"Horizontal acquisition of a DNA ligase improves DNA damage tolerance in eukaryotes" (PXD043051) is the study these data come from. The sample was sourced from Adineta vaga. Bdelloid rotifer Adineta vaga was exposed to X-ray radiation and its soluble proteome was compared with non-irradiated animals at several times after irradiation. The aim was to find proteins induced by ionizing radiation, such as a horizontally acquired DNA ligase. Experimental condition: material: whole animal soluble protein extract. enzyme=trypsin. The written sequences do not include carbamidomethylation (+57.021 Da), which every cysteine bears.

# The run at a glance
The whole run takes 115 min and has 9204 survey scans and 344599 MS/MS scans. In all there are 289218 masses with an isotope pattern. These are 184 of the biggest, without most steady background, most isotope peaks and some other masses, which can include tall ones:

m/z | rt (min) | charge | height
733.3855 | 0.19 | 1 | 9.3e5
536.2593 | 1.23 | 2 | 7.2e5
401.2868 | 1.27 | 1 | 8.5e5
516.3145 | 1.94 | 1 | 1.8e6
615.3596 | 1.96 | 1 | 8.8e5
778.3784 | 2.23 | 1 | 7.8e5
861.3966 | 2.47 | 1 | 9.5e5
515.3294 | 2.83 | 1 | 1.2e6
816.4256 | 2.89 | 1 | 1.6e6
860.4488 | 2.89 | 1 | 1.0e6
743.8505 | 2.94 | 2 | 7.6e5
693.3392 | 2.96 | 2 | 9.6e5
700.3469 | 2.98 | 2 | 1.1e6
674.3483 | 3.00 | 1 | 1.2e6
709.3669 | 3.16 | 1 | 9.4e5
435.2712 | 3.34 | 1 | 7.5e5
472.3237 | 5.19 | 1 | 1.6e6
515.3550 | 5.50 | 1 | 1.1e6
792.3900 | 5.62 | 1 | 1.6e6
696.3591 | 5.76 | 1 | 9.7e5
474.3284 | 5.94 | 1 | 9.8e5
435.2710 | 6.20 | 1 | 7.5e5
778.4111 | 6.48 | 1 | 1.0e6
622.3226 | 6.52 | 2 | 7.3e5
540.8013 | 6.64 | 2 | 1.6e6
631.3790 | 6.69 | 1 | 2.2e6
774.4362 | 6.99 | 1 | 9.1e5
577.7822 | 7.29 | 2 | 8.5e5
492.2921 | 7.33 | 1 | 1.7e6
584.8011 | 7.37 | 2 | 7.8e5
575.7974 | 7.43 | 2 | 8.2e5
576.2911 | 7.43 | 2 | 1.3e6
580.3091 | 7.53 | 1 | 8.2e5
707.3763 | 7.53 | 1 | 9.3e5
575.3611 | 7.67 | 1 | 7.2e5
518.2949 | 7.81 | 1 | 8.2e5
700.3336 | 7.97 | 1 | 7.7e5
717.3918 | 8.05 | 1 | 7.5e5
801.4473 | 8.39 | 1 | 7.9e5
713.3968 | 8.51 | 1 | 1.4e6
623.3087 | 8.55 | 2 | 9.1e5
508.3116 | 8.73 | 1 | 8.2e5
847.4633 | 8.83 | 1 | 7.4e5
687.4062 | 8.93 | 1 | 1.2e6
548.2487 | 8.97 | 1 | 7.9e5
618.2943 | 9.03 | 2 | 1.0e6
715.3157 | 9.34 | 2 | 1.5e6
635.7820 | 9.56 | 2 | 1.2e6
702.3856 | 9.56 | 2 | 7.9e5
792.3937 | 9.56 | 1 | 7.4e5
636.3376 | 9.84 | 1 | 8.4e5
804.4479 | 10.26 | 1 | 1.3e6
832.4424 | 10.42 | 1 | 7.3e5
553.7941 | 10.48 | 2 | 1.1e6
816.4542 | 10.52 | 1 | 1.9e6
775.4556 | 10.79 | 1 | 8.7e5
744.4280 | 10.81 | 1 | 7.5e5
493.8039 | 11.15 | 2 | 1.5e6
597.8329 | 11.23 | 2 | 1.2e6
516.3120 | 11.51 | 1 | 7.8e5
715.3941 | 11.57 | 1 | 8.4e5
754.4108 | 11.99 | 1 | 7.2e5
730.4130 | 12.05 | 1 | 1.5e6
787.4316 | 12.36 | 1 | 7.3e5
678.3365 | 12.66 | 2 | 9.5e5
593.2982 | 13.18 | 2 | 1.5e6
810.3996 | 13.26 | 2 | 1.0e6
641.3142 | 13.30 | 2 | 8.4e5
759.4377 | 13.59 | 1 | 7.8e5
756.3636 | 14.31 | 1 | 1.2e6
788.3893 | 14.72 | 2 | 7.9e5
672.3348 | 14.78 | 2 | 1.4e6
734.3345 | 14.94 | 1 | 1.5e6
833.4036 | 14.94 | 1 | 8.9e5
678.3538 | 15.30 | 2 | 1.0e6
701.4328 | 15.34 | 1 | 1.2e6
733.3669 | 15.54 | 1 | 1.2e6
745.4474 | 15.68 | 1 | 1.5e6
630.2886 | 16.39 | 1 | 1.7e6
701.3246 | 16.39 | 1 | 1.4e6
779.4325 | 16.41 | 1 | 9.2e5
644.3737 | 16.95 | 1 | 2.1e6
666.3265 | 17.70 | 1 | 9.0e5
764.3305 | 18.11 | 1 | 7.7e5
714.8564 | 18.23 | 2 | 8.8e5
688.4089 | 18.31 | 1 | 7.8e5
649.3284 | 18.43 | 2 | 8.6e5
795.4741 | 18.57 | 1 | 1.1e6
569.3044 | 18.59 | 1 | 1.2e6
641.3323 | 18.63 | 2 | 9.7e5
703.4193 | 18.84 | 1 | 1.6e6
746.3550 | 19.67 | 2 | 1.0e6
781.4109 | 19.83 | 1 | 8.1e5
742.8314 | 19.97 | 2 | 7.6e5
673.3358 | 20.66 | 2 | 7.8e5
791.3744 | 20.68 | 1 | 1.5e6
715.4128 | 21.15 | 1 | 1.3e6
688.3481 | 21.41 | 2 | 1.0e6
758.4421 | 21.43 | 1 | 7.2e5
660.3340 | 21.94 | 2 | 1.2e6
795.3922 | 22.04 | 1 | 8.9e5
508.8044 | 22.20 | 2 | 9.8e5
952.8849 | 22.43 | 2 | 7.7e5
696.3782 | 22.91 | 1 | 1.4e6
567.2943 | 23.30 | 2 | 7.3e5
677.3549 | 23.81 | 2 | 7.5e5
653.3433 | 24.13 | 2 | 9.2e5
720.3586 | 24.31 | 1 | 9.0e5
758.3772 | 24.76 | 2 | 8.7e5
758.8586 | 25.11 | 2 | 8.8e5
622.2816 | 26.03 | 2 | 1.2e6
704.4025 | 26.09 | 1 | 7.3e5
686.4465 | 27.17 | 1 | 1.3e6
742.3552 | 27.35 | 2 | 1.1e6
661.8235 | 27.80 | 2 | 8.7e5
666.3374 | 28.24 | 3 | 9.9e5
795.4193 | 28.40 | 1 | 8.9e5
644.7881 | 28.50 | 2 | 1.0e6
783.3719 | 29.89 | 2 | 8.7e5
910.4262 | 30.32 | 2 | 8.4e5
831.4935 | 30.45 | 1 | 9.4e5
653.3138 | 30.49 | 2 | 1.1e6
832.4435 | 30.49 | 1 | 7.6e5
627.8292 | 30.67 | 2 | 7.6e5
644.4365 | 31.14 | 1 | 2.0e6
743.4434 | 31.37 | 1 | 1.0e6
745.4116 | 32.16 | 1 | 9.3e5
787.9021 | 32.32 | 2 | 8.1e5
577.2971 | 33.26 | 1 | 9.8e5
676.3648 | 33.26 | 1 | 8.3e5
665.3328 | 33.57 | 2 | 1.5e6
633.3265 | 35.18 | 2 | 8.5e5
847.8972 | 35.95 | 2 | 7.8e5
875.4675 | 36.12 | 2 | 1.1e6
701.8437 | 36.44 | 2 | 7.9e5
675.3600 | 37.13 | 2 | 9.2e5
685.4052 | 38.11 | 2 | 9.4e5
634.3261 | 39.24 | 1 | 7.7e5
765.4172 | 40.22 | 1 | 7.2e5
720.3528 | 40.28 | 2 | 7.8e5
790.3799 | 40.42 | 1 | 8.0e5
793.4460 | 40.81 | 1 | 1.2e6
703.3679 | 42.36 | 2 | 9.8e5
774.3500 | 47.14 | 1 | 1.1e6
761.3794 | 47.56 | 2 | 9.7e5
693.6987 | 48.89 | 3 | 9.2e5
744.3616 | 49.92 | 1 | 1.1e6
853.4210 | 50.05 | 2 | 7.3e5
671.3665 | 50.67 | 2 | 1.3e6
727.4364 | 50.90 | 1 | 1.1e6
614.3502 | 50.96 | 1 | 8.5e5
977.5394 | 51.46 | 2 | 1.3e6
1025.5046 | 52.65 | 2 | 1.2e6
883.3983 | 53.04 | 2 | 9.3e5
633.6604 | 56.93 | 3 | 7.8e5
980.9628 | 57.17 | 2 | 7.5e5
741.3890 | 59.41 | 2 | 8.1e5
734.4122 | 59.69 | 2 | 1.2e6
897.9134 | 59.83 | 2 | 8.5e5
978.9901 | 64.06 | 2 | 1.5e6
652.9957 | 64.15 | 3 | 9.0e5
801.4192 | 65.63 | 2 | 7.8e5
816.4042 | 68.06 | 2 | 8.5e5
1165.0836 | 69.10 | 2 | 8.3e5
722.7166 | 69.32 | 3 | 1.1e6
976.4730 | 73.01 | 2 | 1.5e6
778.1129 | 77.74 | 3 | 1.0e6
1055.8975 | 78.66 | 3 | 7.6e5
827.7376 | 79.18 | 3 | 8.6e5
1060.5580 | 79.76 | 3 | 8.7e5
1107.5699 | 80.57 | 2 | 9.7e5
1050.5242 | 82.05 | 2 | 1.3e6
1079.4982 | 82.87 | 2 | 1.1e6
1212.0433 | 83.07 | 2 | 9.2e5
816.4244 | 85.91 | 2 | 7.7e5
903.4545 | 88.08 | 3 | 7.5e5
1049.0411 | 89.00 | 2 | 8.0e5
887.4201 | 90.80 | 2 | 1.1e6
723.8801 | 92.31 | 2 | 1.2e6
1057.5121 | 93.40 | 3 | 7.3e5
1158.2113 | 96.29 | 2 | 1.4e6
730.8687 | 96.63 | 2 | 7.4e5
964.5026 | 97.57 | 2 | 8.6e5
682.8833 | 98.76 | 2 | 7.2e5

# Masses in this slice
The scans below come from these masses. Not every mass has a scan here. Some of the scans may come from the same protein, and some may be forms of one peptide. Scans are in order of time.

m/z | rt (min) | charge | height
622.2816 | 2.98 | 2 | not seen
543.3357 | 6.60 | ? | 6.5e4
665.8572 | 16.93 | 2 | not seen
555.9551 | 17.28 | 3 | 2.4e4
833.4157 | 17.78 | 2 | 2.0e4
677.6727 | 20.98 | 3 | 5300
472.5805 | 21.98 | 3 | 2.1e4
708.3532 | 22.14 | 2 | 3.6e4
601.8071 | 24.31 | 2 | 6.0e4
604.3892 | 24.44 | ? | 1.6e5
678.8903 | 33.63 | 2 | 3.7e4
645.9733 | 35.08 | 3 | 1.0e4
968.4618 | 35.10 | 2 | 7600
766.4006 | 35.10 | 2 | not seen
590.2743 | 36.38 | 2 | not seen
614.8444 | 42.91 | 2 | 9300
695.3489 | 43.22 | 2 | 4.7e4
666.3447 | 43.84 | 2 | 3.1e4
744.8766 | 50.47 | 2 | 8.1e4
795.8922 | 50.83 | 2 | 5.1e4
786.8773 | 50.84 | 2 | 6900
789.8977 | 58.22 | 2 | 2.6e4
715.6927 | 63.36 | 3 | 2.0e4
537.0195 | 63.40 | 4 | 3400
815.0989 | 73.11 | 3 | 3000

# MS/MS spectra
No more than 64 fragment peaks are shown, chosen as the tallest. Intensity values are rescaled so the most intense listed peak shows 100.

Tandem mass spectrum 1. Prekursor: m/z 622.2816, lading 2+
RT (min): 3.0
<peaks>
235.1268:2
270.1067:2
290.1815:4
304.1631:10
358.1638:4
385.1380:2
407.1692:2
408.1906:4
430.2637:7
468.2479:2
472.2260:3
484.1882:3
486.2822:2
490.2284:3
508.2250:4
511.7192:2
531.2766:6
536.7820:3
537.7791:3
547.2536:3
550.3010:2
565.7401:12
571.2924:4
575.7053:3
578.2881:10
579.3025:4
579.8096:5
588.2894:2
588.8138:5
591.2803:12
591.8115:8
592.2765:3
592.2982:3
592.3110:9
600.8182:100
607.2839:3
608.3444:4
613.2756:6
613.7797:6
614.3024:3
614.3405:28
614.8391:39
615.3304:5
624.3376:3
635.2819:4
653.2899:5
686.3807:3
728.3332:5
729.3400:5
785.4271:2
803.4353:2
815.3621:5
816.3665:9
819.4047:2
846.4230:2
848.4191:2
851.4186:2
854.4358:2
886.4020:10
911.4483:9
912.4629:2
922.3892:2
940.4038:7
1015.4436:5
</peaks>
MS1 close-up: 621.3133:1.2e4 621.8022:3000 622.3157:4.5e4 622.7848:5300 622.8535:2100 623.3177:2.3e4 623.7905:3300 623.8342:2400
Ion assignments:
591.2803: y5+
565.7401: y10++
304.1631: y2+
886.4020: y8+
940.4038: b9+
613.7797: precursor-NH3++
613.2756: precursor-H2O++
815.3621: y7+
1015.4436: y9+
728.3332: y6+
653.2899: b6+
358.1638: b3+
408.1906: y7++
508.2250: y9++
635.2819: b6-H2O+
490.2284: y4+
922.3892: b9-H2O+
Sequences that fit:
1) LDEASHTADER - very high, 99%
From: Tropomyosin (KXQ929_LOCUS16265, A0A819B6V5, Adineta steineri)

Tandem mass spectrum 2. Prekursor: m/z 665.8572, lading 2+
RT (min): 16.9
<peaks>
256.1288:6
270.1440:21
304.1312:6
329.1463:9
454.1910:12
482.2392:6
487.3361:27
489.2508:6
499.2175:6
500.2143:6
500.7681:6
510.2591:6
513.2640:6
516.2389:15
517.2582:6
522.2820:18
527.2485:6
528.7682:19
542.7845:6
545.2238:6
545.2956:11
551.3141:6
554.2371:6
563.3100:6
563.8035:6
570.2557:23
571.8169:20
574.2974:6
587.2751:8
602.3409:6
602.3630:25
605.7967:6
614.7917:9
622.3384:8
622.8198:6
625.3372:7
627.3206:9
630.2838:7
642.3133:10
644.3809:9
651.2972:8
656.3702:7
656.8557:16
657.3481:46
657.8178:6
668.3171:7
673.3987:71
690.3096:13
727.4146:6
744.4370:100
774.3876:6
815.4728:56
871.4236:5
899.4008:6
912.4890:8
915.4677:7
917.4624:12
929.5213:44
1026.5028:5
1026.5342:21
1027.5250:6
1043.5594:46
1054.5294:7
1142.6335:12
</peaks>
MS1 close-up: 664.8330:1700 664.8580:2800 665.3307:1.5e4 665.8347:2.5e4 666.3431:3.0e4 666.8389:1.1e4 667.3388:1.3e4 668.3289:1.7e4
Ion assignments:
744.4370: y7+
673.3987: y6+
815.4728: y8+
1043.5594: y10+
657.3481: precursor-NH3++
929.5213: y9+
487.3361: y4+
602.3630: y5+
570.2557: b6-NH3+
1026.5342: y10-NH3+
270.1440: b3-H2O+
571.8169: y11++
522.2820: y10++
656.8557: precursor-H2O++
516.2389: b5+
1142.6335: y11+
329.1463: internal AAAD
622.3384: y12++
587.2751: b6+
912.4890: y9-NH3+
656.3702: y6-NH3+
563.3100: y11-NH3++
727.4146: y7-NH3+
499.2175: b5-NH3+
Sequences that fit:
1) STVNNAAADALRK - very high, 99%
From: Tropomyosin (KXQ929_LOCUS16265, A0A819B6V5, Adineta steineri)

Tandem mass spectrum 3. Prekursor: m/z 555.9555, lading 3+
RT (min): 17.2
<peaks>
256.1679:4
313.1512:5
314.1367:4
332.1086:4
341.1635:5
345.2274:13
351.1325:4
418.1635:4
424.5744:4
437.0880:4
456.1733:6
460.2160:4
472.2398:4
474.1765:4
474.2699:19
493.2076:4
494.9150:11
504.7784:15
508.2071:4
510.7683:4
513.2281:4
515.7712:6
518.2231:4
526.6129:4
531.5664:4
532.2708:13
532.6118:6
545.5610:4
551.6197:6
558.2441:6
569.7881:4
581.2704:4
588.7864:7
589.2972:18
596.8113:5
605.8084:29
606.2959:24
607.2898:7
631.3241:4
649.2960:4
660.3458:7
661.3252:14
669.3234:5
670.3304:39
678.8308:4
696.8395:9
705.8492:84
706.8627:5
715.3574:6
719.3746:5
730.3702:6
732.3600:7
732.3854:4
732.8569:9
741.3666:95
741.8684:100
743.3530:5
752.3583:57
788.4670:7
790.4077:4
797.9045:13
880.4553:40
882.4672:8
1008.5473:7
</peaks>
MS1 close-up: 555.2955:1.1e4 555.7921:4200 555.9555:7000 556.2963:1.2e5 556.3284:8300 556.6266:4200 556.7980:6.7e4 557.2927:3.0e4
Ion assignments:
741.8684: y13++ M+1
741.3666: y13++
705.8492: y12++
752.3583: y6+
880.4553: y7+
670.3304: y11++
605.8084: y10++
474.2699: y4+
589.2972: y5+
504.7784: y8++
661.3252: b12++
345.2274: y3+
797.9045: y14++
732.8569: y13-NH3++
696.8395: y12-H2O++
1008.5473: y8+
732.3600: y13-H2O++
596.8113: y10-H2O++
256.1679: b3+
332.1086: internal ESD
Sequences that fit:
1) ALAAESDKKYDEVAR - very high, 99%
From: a variant or close relative of Tropomyosin (KXQ929_LOCUS16265, A0A819B6V5, Adineta steineri)

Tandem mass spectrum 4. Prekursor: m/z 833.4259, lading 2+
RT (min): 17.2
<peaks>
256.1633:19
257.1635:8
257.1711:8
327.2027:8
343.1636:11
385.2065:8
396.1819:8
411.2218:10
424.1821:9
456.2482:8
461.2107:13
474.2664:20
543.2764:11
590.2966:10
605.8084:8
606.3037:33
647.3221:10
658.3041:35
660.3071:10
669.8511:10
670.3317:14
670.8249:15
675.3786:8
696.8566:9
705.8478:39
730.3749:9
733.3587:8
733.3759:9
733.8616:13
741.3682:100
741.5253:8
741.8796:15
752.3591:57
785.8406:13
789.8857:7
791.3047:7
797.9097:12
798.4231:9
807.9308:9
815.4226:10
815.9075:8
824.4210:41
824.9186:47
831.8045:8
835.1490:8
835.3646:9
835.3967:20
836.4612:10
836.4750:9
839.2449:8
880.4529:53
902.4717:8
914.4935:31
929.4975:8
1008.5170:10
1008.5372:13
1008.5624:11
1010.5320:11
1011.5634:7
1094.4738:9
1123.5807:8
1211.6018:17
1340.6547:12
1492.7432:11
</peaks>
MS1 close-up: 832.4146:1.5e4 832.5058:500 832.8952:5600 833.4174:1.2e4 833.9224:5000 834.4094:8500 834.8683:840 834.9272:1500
Same neutral mass as scan 3, in a different charge state and at about the same time. The peaks in common include scan 3's y6+, y7+, y8+, y10++, y11++, y12++, y13++ and y14++.
Ion assignments:
741.3682: y13++
752.3591: y6+
880.4529: y7+
824.9186: precursor-NH3++
824.4210: precursor-H2O++
705.8478: y12++
658.3041: b7+
914.4935: b9+
474.2664: y4+
256.1633: b3+
670.3317: y11++
1008.5372: y8+
797.9097: y14++
543.2764: b6+
385.2065: internal LAAE
327.2027: b4+
605.8084: y10++
1123.5807: y9+
456.2482: b5+
Sequences that fit:
1) ALAAESDKKYDEVAR - very high, 99%
From: a variant or close relative of Tropomyosin (KXQ929_LOCUS16265, A0A819B6V5, Adineta steineri)

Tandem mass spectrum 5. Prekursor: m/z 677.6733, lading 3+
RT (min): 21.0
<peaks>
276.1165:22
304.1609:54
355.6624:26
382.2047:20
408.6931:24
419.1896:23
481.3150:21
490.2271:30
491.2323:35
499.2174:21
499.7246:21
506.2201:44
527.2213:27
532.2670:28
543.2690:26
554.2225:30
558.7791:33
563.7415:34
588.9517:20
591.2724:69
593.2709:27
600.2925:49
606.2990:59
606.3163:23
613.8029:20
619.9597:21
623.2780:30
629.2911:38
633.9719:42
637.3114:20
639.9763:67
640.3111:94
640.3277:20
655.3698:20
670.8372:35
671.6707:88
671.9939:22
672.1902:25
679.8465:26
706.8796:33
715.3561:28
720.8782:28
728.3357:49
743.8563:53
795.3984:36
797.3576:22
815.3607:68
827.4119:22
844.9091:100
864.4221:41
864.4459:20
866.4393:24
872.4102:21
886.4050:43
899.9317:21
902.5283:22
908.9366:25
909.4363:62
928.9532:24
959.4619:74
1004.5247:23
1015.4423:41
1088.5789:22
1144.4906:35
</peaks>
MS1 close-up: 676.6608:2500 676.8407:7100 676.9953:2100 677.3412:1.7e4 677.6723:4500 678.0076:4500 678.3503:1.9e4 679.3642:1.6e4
Ion assignments:
591.2724: y5+
815.3607: y7+
304.1609: y2+
728.3357: y6+
886.4050: y8+
1015.4423: y9+
490.2271: y4+
355.6624: y6-H2O++
419.1896: y3+
797.3576: y7-H2O+
499.2174: y9-H2O++
640.3277: b6-NH3+
Sequences that fit:
1) LVQTTNKLDEASHTADER with an M+3 precursor - moderate, 75%
2) LVQTTN[Deamidated]KLDEASHTADER with an M+2 precursor - very low, 10%
3) something unlisted - very low, 15%
From: Tropomyosin (KXQ929_LOCUS16265, A0A819B6V5, Adineta steineri)

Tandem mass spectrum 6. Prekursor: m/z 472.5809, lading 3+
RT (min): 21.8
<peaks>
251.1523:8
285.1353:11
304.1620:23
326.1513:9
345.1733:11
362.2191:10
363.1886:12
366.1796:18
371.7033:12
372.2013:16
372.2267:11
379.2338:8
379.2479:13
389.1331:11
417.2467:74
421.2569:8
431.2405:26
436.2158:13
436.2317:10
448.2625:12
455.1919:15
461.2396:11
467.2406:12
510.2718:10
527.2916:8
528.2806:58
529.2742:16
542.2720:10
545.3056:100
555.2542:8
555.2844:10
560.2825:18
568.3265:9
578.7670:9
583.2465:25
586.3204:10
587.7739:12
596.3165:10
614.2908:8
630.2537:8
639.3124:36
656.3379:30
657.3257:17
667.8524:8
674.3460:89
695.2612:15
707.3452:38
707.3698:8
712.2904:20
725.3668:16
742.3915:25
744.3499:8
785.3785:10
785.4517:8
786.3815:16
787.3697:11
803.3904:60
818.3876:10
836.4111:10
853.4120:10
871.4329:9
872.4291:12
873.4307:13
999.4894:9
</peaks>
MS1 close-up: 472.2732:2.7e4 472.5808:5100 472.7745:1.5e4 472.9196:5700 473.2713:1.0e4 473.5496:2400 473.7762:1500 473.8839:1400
Ion assignments:
545.3056: y4+
674.3460: y5+
417.2467: y3+
803.3904: y6+
528.2806: y4-NH3+
656.3379: y5-H2O+
742.3915: b6+
304.1620: y2+
657.3257: y5-NH3+
725.3668: b6-NH3+
436.2158: b7++
379.2479: b3+
587.7739: y9++
448.2625: b4-H2O+
363.1886: b6-NH3++
371.7033: b6++
785.3785: y6-H2O+
596.3165: b5-NH3+
853.4120: b7-H2O+
362.2191: b3-NH3+
999.4894: b8+
578.7670: y9-H2O++
871.4329: b7+
527.2916: y4-H2O+
251.1523: internal LH
Sequences that fit:
1) KLHSFEEQLER - very high, 99%
From: Tropomyosin (KXQ929_LOCUS16265, A0A819B6V5, Adineta steineri)

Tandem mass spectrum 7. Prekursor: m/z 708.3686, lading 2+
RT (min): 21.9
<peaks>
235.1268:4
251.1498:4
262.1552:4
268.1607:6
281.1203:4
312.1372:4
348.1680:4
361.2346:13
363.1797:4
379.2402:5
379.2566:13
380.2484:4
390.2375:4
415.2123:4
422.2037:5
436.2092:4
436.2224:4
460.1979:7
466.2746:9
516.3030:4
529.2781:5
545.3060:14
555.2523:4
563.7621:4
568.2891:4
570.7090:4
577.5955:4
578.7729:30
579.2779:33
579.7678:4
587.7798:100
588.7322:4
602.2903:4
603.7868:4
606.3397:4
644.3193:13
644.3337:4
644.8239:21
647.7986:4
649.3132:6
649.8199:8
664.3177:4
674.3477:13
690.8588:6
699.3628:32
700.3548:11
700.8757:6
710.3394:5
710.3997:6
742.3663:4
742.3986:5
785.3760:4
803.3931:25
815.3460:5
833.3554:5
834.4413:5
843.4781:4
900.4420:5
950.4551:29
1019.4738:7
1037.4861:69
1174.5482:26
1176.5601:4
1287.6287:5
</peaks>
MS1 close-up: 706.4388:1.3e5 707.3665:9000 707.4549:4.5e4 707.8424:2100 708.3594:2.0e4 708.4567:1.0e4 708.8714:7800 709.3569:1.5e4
Same neutral mass as scan 6, in a different charge state and at about the same time. Recurring here: scan 6's b3+, b6+, b7++, y4+, y5+, y6+ and y9++.
Ion assignments:
587.7798: y9++
1037.4861: y8+
579.2779: y9-H2O++ M+1
699.3628: precursor-H2O++
578.7729: y9-H2O++
950.4551: y7+
1174.5482: y9+
803.3931: y6+
545.3060: y4+
674.3477: y5+
644.3193: y10++
361.2346: b3-H2O+
466.2746: b4+
1019.4738: y8-H2O+
742.3986: b6+
1287.6287: y10+
379.2402: b3+
436.2224: b7++
251.1498: internal LH
785.3760: y6-H2O+
363.1797: b6-NH3++
Sequences that fit:
1) KLHSFEEQLER - very high, 99%
From: Tropomyosin (KXQ929_LOCUS16265, A0A819B6V5, Adineta steineri)

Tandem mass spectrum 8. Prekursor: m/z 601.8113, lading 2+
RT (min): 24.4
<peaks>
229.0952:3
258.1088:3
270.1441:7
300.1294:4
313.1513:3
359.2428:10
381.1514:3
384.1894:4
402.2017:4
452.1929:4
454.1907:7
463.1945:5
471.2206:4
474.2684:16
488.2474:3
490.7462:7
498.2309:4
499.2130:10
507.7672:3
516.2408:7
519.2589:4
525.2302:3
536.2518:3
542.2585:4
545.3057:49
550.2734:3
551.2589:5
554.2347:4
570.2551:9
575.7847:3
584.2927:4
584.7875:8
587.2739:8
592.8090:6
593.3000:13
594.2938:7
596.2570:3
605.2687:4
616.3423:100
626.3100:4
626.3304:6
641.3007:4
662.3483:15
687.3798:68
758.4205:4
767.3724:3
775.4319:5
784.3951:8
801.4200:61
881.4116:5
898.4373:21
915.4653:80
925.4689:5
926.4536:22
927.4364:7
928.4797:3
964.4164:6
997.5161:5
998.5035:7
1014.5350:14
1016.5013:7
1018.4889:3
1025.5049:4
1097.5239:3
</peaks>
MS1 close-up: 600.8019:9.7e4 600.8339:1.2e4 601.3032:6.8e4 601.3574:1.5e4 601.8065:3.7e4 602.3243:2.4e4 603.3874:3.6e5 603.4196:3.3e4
Relative to scan 2, this peptide measures about 128.09 Da lighter. The peaks in common include scan 2's b5+ and b6+. Shifted by that mass: scan 2's y4+ to 359.2428 (y3+ here), y5+ to 474.2684 (y4+ here), y6+ to 545.3057 (y5+ here), y7+ to 616.3423 (y6+ here), y8+ to 687.3798 (y7+ here).
Ion assignments:
616.3423: y6+
915.4653: y9+
687.3798: y7+
801.4200: y8+
545.3057: y5+
898.4373: y9-NH3+
474.2684: y4+
1014.5350: y10+
593.3000: precursor-NH3++
499.2130: b5-NH3+
359.2428: y3+
570.2551: b6-NH3+
784.3951: y8-NH3+
587.2739: b6+
270.1441: b3-H2O+
516.2408: b5+
592.8090: precursor-H2O++
997.5161: y10-NH3+
384.1894: b4-H2O+
498.2309: b5-H2O+
402.2017: b4+
300.1294: internal NNA
488.2474: a5+
258.1088: internal AAD
229.0952: internal NN
507.7672: y10++
Sequences that fit:
1) STVNNAAADALR - very high, 99%
From: Tropomyosin (KXQ929_LOCUS16265, A0A819B6V5, Adineta steineri)

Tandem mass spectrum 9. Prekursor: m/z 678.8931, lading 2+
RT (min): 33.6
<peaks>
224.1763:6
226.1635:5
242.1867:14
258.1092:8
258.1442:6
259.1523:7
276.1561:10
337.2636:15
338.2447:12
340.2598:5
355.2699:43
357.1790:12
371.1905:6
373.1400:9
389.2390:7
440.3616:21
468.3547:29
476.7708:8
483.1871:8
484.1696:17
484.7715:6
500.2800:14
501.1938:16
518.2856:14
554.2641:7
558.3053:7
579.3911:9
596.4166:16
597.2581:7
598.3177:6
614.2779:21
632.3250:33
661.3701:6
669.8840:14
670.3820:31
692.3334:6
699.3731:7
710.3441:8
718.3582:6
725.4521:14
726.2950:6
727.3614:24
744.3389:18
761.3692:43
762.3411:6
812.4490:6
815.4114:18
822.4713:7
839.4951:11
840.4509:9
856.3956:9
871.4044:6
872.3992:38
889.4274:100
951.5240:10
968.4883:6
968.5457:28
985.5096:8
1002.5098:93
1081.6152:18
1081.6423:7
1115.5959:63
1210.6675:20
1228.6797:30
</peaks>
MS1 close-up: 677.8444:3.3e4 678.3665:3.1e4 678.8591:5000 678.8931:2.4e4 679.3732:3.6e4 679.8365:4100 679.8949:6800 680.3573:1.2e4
Ion assignments:
889.4274: y7+
1002.5098: y8+
1115.5959: y9+
761.3692: y6+
355.2699: b3+
872.3992: y7-NH3+
632.3250: y5+
670.3820: precursor-NH3++
1228.6797: y10+
468.3547: b4+
968.5457: b8+
440.3616: a4+
1210.6675: b10+
744.3389: y6-NH3+
1081.6152: b9+
501.1938: internal QENE
596.4166: b5+
337.2636: b3-H2O+
725.4521: b6+
518.2856: y4+
669.8840: precursor-H2O++
242.1867: b2+
338.2447: b3-NH3+
357.1790: internal NEL
839.4951: b7+
276.1561: y2+
951.5240: b8-NH3+
579.3911: b5-NH3+
258.1092: internal QE
822.4713: b7-NH3+
558.3053: y9++
389.2390: y3+
484.7715: b8++
224.1763: b2-H2O+
258.1442: y2-H2O+
371.1905: internal IQE
340.2598: internal LLI
Sequences that fit:
1) KLLIQENELEK - very high, 99%
From: Tropomyosin (KXQ929_LOCUS16265, A0A819B6V5, Adineta steineri)

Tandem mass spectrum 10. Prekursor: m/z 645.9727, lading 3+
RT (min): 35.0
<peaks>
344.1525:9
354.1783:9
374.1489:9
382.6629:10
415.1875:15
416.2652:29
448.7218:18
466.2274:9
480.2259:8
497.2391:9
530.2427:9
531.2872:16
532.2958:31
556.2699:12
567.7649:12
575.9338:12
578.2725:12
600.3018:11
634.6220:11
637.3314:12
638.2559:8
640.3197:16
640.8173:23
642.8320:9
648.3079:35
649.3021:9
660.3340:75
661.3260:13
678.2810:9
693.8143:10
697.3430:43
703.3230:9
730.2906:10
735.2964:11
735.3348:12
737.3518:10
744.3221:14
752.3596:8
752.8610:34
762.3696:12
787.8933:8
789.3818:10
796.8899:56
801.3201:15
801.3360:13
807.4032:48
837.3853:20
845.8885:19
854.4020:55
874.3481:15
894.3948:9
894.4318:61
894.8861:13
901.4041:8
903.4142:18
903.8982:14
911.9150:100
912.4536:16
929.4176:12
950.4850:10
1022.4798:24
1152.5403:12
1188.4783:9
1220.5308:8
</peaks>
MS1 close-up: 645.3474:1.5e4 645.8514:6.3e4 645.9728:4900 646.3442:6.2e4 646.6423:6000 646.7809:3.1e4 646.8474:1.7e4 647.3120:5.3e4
Ion assignments:
911.9150: y15++
660.3340: y5+
894.4318: y7+
796.8899: y13++
854.4020: y14++
807.4032: y6+
697.3430: y11++
752.8610: y12-NH3++
416.2652: y3+
1022.4798: y8+
640.8173: y10++ M+1
845.8885: y14-NH3++
903.4142: y15-NH3++
531.2872: y4+
640.3197: y10++
415.1875: b4+
567.7649: y9-NH3++
789.3818: y6-H2O+
703.3230: b12++
752.3596: y12-H2O++
787.8933: y13-H2O++
Sequences that fit:
1) IDDAQNKEQSFEDQIR - very high, 99%
From: Tropomyosin (KXQ929_LOCUS16265, A0A819B6V5, Adineta steineri)

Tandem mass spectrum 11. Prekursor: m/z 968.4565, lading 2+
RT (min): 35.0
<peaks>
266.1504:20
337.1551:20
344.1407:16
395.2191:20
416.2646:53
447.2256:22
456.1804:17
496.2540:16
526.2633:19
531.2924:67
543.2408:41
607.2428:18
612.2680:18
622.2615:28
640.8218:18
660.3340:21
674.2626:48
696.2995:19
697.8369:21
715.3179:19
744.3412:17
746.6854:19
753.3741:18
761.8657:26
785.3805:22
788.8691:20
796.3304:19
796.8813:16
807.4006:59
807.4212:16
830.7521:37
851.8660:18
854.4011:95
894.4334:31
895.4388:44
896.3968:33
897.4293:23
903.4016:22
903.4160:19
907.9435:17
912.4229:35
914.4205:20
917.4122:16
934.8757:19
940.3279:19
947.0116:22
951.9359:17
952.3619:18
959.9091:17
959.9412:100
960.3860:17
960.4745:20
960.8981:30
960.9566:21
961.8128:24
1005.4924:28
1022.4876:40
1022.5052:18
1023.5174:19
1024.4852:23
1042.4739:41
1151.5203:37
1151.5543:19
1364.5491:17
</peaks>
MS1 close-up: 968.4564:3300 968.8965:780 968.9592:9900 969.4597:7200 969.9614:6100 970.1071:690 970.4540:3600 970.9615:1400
The same neutral mass as scan 10, at another charge and at about the same time. Recurring here: that scan's y3+, y4+, y5+, y6+, y7+, y8+, y13++ and y14++.
Ion assignments:
959.9412: precursor-NH3++
854.4011: y14++
531.2924: y4+
807.4006: y6+
416.2646: y3+
543.2408: b5+
1042.4739: b9+
1022.4876: y8+
1151.5203: y9+
896.3968: b8-H2O+
894.4334: y7+
1024.4852: b9-H2O+
785.3805: b7+
903.4016: y15-NH3++
660.3340: y5+
914.4205: b8+
796.8813: y13++
344.1407: b3+
Sequences that fit:
1) IDDAQNKEQSFEDQIR - very high, 99%
From: Tropomyosin (KXQ929_LOCUS16265, A0A819B6V5, Adineta steineri)

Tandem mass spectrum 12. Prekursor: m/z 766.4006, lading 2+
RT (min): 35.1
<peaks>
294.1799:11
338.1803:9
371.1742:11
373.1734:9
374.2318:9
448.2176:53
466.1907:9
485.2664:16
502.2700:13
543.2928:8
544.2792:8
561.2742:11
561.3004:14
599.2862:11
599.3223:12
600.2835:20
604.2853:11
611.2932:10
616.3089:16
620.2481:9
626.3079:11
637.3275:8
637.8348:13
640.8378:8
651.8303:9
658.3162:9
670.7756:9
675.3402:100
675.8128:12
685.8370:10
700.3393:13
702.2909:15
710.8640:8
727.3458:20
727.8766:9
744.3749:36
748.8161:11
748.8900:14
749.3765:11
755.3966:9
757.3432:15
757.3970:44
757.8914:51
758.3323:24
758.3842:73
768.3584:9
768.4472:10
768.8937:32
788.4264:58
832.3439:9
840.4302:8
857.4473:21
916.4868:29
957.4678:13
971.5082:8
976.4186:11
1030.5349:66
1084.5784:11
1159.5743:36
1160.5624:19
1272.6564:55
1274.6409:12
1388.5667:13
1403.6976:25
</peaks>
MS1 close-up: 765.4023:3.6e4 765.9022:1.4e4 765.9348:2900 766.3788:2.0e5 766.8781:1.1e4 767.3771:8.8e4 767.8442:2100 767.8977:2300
Ion assignments: nothing assigned
Sequences that fit: no confident match

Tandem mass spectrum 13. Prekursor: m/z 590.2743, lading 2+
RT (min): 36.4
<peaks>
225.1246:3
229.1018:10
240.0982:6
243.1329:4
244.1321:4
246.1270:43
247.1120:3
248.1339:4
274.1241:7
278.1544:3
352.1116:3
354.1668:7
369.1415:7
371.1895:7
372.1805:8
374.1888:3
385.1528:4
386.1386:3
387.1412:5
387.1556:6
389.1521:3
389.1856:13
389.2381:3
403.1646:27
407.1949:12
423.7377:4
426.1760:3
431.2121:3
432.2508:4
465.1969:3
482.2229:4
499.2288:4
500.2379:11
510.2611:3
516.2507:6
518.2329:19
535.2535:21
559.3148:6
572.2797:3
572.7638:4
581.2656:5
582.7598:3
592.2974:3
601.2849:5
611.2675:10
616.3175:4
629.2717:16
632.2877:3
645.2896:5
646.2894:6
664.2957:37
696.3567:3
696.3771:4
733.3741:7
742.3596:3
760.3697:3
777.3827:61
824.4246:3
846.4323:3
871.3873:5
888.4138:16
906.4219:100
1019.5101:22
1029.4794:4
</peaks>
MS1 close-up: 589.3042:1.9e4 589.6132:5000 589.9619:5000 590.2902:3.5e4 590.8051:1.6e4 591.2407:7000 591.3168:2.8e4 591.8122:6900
Ion assignments:
906.4219: y7+
777.3827: y6+
246.1270: a2+
664.2957: y5+
403.1646: b3+
1019.5101: y8+
535.2535: y4+
518.2329: y4-NH3+
888.4138: y7-H2O+
389.1856: y3-H2O+
407.1949: y3+
500.2379: internal ELEQ
274.1241: b2+
646.2894: y5-H2O+
516.2507: b4+
581.2656: precursor-H2O++
645.2896: b5+
243.1329: internal LE
385.1528: b3-H2O+
278.1544: y2+
510.2611: y8++
389.1521: internal QEM
225.1246: internal LE-H2O
760.3697: y6-NH3+
Sequences that fit:
1) CLELEQEMK - very high, 99%
From: a variant or close relative of Tropomyosin (KXQ929_LOCUS16265, A0A819B6V5, Adineta steineri)

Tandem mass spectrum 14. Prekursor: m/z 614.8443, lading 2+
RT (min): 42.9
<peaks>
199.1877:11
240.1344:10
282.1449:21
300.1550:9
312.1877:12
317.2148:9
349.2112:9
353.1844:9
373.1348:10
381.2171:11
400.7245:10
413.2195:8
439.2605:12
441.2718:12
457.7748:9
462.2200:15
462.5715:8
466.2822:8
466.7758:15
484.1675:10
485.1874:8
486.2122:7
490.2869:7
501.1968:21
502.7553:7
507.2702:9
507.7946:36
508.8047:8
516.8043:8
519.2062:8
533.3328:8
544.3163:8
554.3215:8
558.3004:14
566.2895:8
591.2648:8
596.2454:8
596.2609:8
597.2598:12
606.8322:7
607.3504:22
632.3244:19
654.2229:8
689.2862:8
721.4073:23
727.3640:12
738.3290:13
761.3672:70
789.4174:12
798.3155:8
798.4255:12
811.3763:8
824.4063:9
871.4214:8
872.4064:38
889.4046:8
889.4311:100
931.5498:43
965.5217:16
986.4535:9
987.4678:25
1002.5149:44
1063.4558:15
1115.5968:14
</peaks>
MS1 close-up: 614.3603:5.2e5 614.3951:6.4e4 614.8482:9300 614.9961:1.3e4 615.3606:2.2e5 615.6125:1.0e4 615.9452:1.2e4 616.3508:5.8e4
Compared with scan 9, the neutral mass is about 128.10 Da lighter. Recurring here: scan 9's y5+, y6+, y7+, y8+, y9+ and y9++.
Ion assignments:
889.4311: y7+
761.3672: y6+
1002.5149: y8+
872.4064: y7-NH3+
501.1968: internal QENE
632.3244: y5+
1115.5968: y9+
558.3004: y9++
373.1348: internal ENE
871.4214: y7-H2O+
Sequences that fit:
1) LLIQENELEK - high, 95%
From: Tropomyosin (KXQ929_LOCUS16265, A0A819B6V5, Adineta steineri)

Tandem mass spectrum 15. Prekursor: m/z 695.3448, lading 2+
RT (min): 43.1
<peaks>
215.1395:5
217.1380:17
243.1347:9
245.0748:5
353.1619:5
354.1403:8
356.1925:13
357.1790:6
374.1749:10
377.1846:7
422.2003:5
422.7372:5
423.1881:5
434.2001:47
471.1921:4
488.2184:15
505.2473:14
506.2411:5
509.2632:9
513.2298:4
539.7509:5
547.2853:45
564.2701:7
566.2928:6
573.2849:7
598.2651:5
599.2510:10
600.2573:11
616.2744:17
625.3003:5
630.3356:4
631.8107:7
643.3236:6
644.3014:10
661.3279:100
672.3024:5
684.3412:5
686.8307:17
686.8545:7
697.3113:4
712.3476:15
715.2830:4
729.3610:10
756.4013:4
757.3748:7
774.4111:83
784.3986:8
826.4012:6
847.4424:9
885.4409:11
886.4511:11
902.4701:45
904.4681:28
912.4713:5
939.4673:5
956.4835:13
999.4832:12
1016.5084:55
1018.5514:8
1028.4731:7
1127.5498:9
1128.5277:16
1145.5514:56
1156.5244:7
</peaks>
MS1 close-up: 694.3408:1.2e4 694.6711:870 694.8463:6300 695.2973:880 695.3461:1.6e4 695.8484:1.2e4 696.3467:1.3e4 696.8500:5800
Ion assignments:
661.3279: y6+
774.4111: y7+
1145.5514: y10+
1016.5084: y9+
434.2001: y4+
902.4701: y8+
547.2853: y5+
686.8307: precursor-NH3++
217.1380: a2+
616.2744: b5+
1128.5277: y10-NH3+
488.2184: b4+
356.1925: internal NQL
956.4835: b8+
999.4832: y9-NH3+
886.4511: y8-NH3+ M+1
885.4409: y8-NH3+
644.3014: y6-NH3+
374.1749: b3+
599.2510: b5-NH3+
729.3610: b6+
1127.5498: y10-H2O+
243.1347: internal LE
564.2701: y10-H2O++
573.2849: y10++
357.1790: internal LEN
643.3236: y6-H2O+
939.4673: b8-NH3+
598.2651: b5-H2O+
215.1395: internal LE-CO
471.1921: b4-NH3+
756.4013: y7-H2O+
Sequences that fit:
1) MLENQLNLGSDR - very high, 99%
From: Tropomyosin (KXQ929_LOCUS16265, A0A819B6V5, Adineta steineri)

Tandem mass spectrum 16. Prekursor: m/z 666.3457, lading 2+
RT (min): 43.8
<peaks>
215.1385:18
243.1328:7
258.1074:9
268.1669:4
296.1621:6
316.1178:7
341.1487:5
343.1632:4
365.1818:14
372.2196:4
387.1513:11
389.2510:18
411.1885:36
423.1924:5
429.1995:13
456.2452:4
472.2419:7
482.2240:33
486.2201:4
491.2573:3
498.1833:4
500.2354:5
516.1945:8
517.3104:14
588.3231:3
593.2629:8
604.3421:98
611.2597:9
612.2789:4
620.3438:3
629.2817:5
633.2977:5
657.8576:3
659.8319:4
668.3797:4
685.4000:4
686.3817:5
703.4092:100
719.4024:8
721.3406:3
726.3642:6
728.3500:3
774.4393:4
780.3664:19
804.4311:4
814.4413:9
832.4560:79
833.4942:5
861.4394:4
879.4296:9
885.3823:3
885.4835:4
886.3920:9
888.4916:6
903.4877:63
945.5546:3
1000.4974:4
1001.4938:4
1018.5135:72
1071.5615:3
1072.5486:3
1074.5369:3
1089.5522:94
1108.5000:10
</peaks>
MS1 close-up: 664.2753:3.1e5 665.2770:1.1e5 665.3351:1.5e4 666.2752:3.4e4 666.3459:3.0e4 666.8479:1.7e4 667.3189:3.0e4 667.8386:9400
Ion assignments:
703.4092: y6+
604.3421: y5+
832.4560: y7+
903.4877: y8+
411.1885: b4-H2O+
482.2240: b5-H2O+
389.2510: y3+
215.1385: internal LT
517.3104: y4+
429.1995: b4+
611.2597: b6-H2O+
814.4413: y7-H2O+
472.2419: a5+
686.3817: y6-NH3+
500.2354: b5+
629.2817: b6+
685.4000: y6-H2O+
885.4835: y8-H2O+
372.2196: y3-NH3+
728.3500: b7+
Sequences that fit:
1) EVAEAEVSQLTR - very high, 99%
From: a variant or close relative of Tropomyosin (KXQ929_LOCUS16265, A0A819B6V5, Adineta steineri)

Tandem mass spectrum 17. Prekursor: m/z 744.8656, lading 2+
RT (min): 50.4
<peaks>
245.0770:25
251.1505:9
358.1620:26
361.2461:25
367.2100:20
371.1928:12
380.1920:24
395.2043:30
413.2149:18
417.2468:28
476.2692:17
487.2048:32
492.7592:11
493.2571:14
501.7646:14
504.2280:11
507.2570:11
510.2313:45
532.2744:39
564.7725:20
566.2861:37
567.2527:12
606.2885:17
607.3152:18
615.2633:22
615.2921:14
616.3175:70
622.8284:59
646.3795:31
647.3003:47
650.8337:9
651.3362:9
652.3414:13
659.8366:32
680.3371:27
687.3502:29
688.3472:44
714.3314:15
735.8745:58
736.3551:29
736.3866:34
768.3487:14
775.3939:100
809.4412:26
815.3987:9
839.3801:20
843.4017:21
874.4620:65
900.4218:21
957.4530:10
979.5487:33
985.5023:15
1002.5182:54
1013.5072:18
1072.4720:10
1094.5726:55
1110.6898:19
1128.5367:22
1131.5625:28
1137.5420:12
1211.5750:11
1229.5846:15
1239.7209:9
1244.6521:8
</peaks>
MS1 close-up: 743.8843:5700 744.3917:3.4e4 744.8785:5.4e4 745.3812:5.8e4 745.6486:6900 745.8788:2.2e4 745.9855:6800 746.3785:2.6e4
Ion assignments:
775.3939: y6+
874.4620: y7+
622.8284: y10++
1002.5182: y8+
647.3003: y5+
532.2744: y4+
566.2861: y9++
487.2048: b4+
736.3551: precursor-NH3++
687.3502: y11++
417.2468: y3+
1131.5625: y9+
358.1620: b3+
245.0770: b2+
615.2633: b5+
714.3314: b6+
985.5023: y8-NH3+
493.2571: y8-NH3++
501.7646: y8++
371.1928: internal LEQ
492.7592: y8-H2O++
1072.4720: b9+
957.4530: b8+
1244.6521: y10+
Sequences that fit:
1) DELEQVKDDLER - very high, 99%
From: Tropomyosin (KXQ929_LOCUS16265, A0A819B6V5, Adineta steineri)

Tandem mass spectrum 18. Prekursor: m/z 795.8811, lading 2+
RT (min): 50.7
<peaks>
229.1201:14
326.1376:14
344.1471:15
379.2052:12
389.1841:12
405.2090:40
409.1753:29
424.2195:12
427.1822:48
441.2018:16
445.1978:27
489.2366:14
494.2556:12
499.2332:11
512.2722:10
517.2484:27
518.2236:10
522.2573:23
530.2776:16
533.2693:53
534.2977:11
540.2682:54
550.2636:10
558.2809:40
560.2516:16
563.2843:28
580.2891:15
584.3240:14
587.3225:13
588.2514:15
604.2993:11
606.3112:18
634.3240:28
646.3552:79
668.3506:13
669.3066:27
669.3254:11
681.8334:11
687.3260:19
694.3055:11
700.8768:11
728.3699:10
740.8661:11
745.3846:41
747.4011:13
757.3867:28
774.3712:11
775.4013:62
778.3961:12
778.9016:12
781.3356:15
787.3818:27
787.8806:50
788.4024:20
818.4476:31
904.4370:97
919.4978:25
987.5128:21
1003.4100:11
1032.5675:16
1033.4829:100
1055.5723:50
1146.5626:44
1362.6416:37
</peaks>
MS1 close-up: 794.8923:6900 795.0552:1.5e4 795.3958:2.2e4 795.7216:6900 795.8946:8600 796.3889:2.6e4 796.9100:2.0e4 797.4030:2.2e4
Ion assignments:
1033.4829: y8+
904.4370: y7+
646.3552: y5+
775.4013: y6+
540.2682: b5-H2O+
533.2693: y4+
787.8806: precursor-NH3++ M+1
427.1822: b4-H2O+
1146.5626: y9+
405.2090: y3+
558.2809: b5+
1362.6416: y11+
757.3867: y6-H2O+
787.3818: precursor-NH3++
669.3066: b6-H2O+
445.1978: b4+
517.2484: y8++
687.3260: b6+
344.1471: b3+
326.1376: b3-H2O+
229.1201: b2+
379.2052: y6-H2O++
681.8334: y11++
Sequences that fit:
1) EVDTLEEELQTER - very high, 99%
From: a variant or close relative of Tropomyosin (KXQ929_LOCUS16265, A0A819B6V5, Adineta steineri)

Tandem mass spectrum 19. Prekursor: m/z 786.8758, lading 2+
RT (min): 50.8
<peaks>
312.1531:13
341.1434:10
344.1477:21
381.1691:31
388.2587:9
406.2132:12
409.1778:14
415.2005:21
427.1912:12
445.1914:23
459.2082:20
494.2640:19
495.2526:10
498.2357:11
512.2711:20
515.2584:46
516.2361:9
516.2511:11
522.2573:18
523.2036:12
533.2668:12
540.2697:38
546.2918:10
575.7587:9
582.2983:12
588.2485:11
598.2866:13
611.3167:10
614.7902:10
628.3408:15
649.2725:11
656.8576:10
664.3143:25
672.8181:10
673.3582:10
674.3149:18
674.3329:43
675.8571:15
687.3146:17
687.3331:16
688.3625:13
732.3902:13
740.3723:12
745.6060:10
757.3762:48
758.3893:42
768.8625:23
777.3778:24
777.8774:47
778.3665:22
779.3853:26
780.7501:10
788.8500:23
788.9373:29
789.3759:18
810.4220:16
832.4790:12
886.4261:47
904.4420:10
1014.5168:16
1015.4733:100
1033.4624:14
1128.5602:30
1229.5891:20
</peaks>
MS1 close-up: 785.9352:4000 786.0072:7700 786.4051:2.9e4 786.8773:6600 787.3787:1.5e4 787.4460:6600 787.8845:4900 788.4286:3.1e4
Ion assignments: nothing assigned
Sequences that fit: no confident match

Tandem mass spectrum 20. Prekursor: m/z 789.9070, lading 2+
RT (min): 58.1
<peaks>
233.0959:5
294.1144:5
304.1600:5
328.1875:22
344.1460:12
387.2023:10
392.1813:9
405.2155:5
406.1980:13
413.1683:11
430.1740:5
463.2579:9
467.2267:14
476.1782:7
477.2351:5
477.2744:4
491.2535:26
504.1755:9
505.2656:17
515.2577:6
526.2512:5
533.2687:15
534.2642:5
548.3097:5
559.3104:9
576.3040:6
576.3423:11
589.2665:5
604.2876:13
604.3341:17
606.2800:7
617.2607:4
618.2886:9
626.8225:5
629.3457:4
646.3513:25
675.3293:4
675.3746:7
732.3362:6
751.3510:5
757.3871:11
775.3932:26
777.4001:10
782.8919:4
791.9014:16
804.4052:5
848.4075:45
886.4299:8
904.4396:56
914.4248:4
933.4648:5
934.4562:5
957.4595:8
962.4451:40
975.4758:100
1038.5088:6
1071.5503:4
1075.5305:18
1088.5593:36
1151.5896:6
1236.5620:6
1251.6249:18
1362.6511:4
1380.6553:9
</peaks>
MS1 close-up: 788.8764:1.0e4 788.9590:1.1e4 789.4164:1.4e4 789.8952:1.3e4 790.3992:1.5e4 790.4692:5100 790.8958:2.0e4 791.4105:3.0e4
Ion assignments:
975.4758: y8+
904.4396: y7+
1088.5593: y9+
775.3932: y6+
491.2535: b4+
646.3513: y5+
328.1875: b3+
1251.6249: y10+
604.3341: b5+
505.2656: internal VEYL
533.2687: y4+
406.1980: internal EYL
576.3423: a5+
757.3871: y6-H2O+
387.2023: y3-H2O+
392.1813: internal VEY
1380.6553: y11+
463.2579: a4+
886.4299: y7-H2O+
957.4595: y8-H2O+
675.3746: b6+
515.2577: y4-H2O+
477.2351: internal EYLA
304.1600: y2+
405.2155: y3+
933.4648: b8+
804.4052: b7+
1362.6511: y11-H2O+
1071.5503: y9-NH3+
Sequences that fit:
1) VVEYLAEELQTER - very high, 99%
From: Tropomyosin (KXQ929_LOCUS16265, A0A819B6V5, Adineta steineri)

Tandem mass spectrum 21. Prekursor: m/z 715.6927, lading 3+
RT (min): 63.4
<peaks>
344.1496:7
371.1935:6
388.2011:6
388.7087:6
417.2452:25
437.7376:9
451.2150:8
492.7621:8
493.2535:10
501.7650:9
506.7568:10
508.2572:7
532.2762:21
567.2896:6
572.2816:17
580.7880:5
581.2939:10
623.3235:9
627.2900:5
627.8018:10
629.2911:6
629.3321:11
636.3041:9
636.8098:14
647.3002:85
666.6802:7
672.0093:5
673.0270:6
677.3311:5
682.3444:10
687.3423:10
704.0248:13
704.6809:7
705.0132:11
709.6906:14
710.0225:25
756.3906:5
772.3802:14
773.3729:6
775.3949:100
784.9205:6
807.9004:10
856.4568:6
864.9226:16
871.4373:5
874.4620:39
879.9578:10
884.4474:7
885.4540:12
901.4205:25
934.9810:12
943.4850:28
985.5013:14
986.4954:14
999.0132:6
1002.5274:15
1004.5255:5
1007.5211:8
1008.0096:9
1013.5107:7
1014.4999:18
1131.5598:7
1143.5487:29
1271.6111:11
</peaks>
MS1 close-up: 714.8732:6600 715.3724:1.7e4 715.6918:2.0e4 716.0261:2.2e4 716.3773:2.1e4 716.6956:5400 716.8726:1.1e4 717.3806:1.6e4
Relative to scan 17, the neutral mass is about 656.34 Da heavier. Shared peaks include that scan's y4+, y5+, y6+, y7+, y8+, y8++, y9+ and y11++. Moved by the same mass: scan 17's b2+ to 901.4205 (b7+ here), b3+ to 1014.4999 (b8+ here), b4+ to 1143.5487 (b9+ here), b5+ to 1271.6111 (b10+ here).
Ion assignments:
775.3949: y6+
647.3002: y5+
874.4620: y7+
1143.5487: b9+
943.4850: y15++
901.4205: b7+
710.0225: precursor-NH3+++
417.2452: y3+
532.2762: y4+
1014.4999: b8+
572.2816: b9++
864.9226: b14++
1002.5274: y8+
772.3802: b6+
985.5013: y8-NH3+
709.6906: precursor-H2O+++
636.8098: b10++ M+1
934.9810: y15-NH3++
1271.6111: b10+
493.2535: y8-NH3++
627.8018: b10-NH3++
687.3423: y11++
501.7650: y8++
636.3041: b10++
437.7376: y7++
451.2150: b7++
1007.5211: y16++
492.7621: y8-H2O++
1131.5598: y9+
999.0132: y16-NH3++
388.2011: y6++
371.1935: internal LEQ
629.2911: y5-H2O+
856.4568: y7-H2O+
627.2900: b10-H2O++
672.0093: y16+++
677.3311: b11-NH3++
Sequences that fit:
1) MQQLRDELEQVKDDLER - very high, 99%
From: Tropomyosin (KXQ929_LOCUS16265, A0A819B6V5, Adineta steineri)

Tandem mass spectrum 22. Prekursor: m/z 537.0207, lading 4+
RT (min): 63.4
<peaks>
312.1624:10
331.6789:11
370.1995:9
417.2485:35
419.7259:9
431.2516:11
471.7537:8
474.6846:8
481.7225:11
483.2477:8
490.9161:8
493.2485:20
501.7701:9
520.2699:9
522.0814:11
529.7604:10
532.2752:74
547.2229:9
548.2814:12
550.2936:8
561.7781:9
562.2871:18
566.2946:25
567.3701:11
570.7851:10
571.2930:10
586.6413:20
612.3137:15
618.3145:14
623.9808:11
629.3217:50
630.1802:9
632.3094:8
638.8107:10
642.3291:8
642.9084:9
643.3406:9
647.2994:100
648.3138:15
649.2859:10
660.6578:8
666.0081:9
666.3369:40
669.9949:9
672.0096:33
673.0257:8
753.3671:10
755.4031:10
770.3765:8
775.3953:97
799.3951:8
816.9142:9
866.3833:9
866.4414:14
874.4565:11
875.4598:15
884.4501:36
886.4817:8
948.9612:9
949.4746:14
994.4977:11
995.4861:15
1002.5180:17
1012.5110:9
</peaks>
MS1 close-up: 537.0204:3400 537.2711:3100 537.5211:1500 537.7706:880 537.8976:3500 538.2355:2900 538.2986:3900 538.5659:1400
Same neutral mass as scan 21, in a different charge state and at about the same time. Recurring here: that scan's y3+, y4+, y5+, y6+, y7+, y8+, y8++ and y16+++.
Ion assignments:
647.2994: y5+
775.3953: y6+
532.2752: y4+
629.3217: y15+++
417.2485: y3+
672.0096: y16+++
566.2946: y9++
586.6413: y14+++
493.2485: y8-NH3++
1002.5180: y8+
874.4565: y7+
501.7701: y8++
483.2477: b4-H2O+
Sequences that fit:
1) MQQLRDELEQVKDDLER - very high, 99%
From: Tropomyosin (KXQ929_LOCUS16265, A0A819B6V5, Adineta steineri)

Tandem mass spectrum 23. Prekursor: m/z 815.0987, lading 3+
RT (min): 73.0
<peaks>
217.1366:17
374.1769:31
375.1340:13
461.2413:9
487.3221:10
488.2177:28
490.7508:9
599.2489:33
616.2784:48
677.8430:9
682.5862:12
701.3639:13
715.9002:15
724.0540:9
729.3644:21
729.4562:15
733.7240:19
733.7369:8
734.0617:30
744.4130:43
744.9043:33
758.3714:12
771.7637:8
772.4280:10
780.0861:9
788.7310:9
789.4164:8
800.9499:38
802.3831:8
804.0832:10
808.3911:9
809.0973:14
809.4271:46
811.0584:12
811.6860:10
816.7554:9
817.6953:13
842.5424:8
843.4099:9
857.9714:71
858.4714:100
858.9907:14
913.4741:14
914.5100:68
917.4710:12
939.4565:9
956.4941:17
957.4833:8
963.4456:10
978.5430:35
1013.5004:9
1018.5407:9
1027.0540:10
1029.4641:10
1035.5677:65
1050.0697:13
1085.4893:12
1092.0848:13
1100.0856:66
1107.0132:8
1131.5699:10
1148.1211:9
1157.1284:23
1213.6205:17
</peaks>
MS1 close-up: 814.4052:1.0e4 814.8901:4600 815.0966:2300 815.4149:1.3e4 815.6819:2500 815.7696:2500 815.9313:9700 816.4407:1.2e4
Compared with scan 15, the neutral mass is about 1053.60 Da heavier. Recurring here: that scan's b3+, b4+, b5+, b6+ and b8+. Moved by the same mass, divided by the ion's charge: that scan's y10++ to 1100.0856 (y19++ here).
Ion assignments:
858.4714: y15++ M+1
857.9714: y15++
914.5100: y16++
1100.0856: y19++
1035.5677: y18++
616.2784: b5+
809.4271: precursor-NH3+++
744.4130: y13++
800.9499: y14++
978.5430: y17++
599.2489: b5-NH3+
374.1769: b3+
734.0617: y19+++ M+1
488.2177: b4+
729.3644: b6+
733.7240: y19+++
956.4941: b8+
217.1366: a2+
729.4562: y6+
715.9002: y12++
809.0973: precursor-H2O+++
701.3639: a6+
487.3221: y4+
1027.0540: y18-NH3++
939.4565: b8-NH3+
1013.5004: b9+
843.4099: b7+
1148.1211: y20-NH3++
842.5424: y7+
Sequences that fit:
1) MLENQLNLGSDRTEILEVQLK - very high, 99%
From: Tropomyosin (KXQ929_LOCUS16265, A0A819B6V5, Adineta steineri)

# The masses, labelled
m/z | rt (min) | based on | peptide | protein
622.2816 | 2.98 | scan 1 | LDEASHTADER | Tropomyosin (A0A819B6V5)
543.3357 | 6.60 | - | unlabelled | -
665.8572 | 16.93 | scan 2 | STVNNAAADALRK | Tropomyosin (A0A819B6V5)
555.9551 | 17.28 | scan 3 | ALAAESDKKYDEVAR | a variant or close relative of Tropomyosin (A0A819B6V5)
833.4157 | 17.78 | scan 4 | ALAAESDKKYDEVAR | a variant or close relative of Tropomyosin (A0A819B6V5)
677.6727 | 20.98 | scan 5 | LVQTTNKLDEASHTADER with an M+3 precursor (uncertain) | Tropomyosin (A0A819B6V5)
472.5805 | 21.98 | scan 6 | KLHSFEEQLER | Tropomyosin (A0A819B6V5)
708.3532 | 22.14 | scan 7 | KLHSFEEQLER | Tropomyosin (A0A819B6V5)
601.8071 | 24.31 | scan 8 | STVNNAAADALR | Tropomyosin (A0A819B6V5)
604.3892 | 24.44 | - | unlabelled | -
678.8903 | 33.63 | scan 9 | KLLIQENELEK | Tropomyosin (A0A819B6V5)
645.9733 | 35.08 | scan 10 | IDDAQNKEQSFEDQIR | Tropomyosin (A0A819B6V5)
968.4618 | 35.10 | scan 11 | IDDAQNKEQSFEDQIR | Tropomyosin (A0A819B6V5)
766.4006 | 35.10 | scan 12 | unlabelled | -
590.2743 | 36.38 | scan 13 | CLELEQEMK | a variant or close relative of Tropomyosin (A0A819B6V5)
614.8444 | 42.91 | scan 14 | LLIQENELEK | Tropomyosin (A0A819B6V5)
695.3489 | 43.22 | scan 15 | MLENQLNLGSDR | Tropomyosin (A0A819B6V5)
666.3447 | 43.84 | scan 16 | EVAEAEVSQLTR | a variant or close relative of Tropomyosin (A0A819B6V5)
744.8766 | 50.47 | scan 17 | DELEQVKDDLER | Tropomyosin (A0A819B6V5)
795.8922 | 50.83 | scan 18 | EVDTLEEELQTER | a variant or close relative of Tropomyosin (A0A819B6V5)
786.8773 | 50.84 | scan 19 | unlabelled | -
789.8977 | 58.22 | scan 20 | VVEYLAEELQTER | Tropomyosin (A0A819B6V5)
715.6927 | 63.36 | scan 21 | MQQLRDELEQVKDDLER | Tropomyosin (A0A819B6V5)
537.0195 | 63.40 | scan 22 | MQQLRDELEQVKDDLER | Tropomyosin (A0A819B6V5)
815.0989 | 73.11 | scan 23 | MLENQLNLGSDRTEILEVQLK | Tropomyosin (A0A819B6V5)

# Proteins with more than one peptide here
- Scans 1, 2, 3, 4, 5, 6, 7, 8, 9, 10, 11, 13, 14, 15, 16, 17, 18, 20, 21, 22 and 23: 17 peptides of Tropomyosin (KXQ929_LOCUS16265, A0A819B6V5, Adineta steineri) or of its close relatives.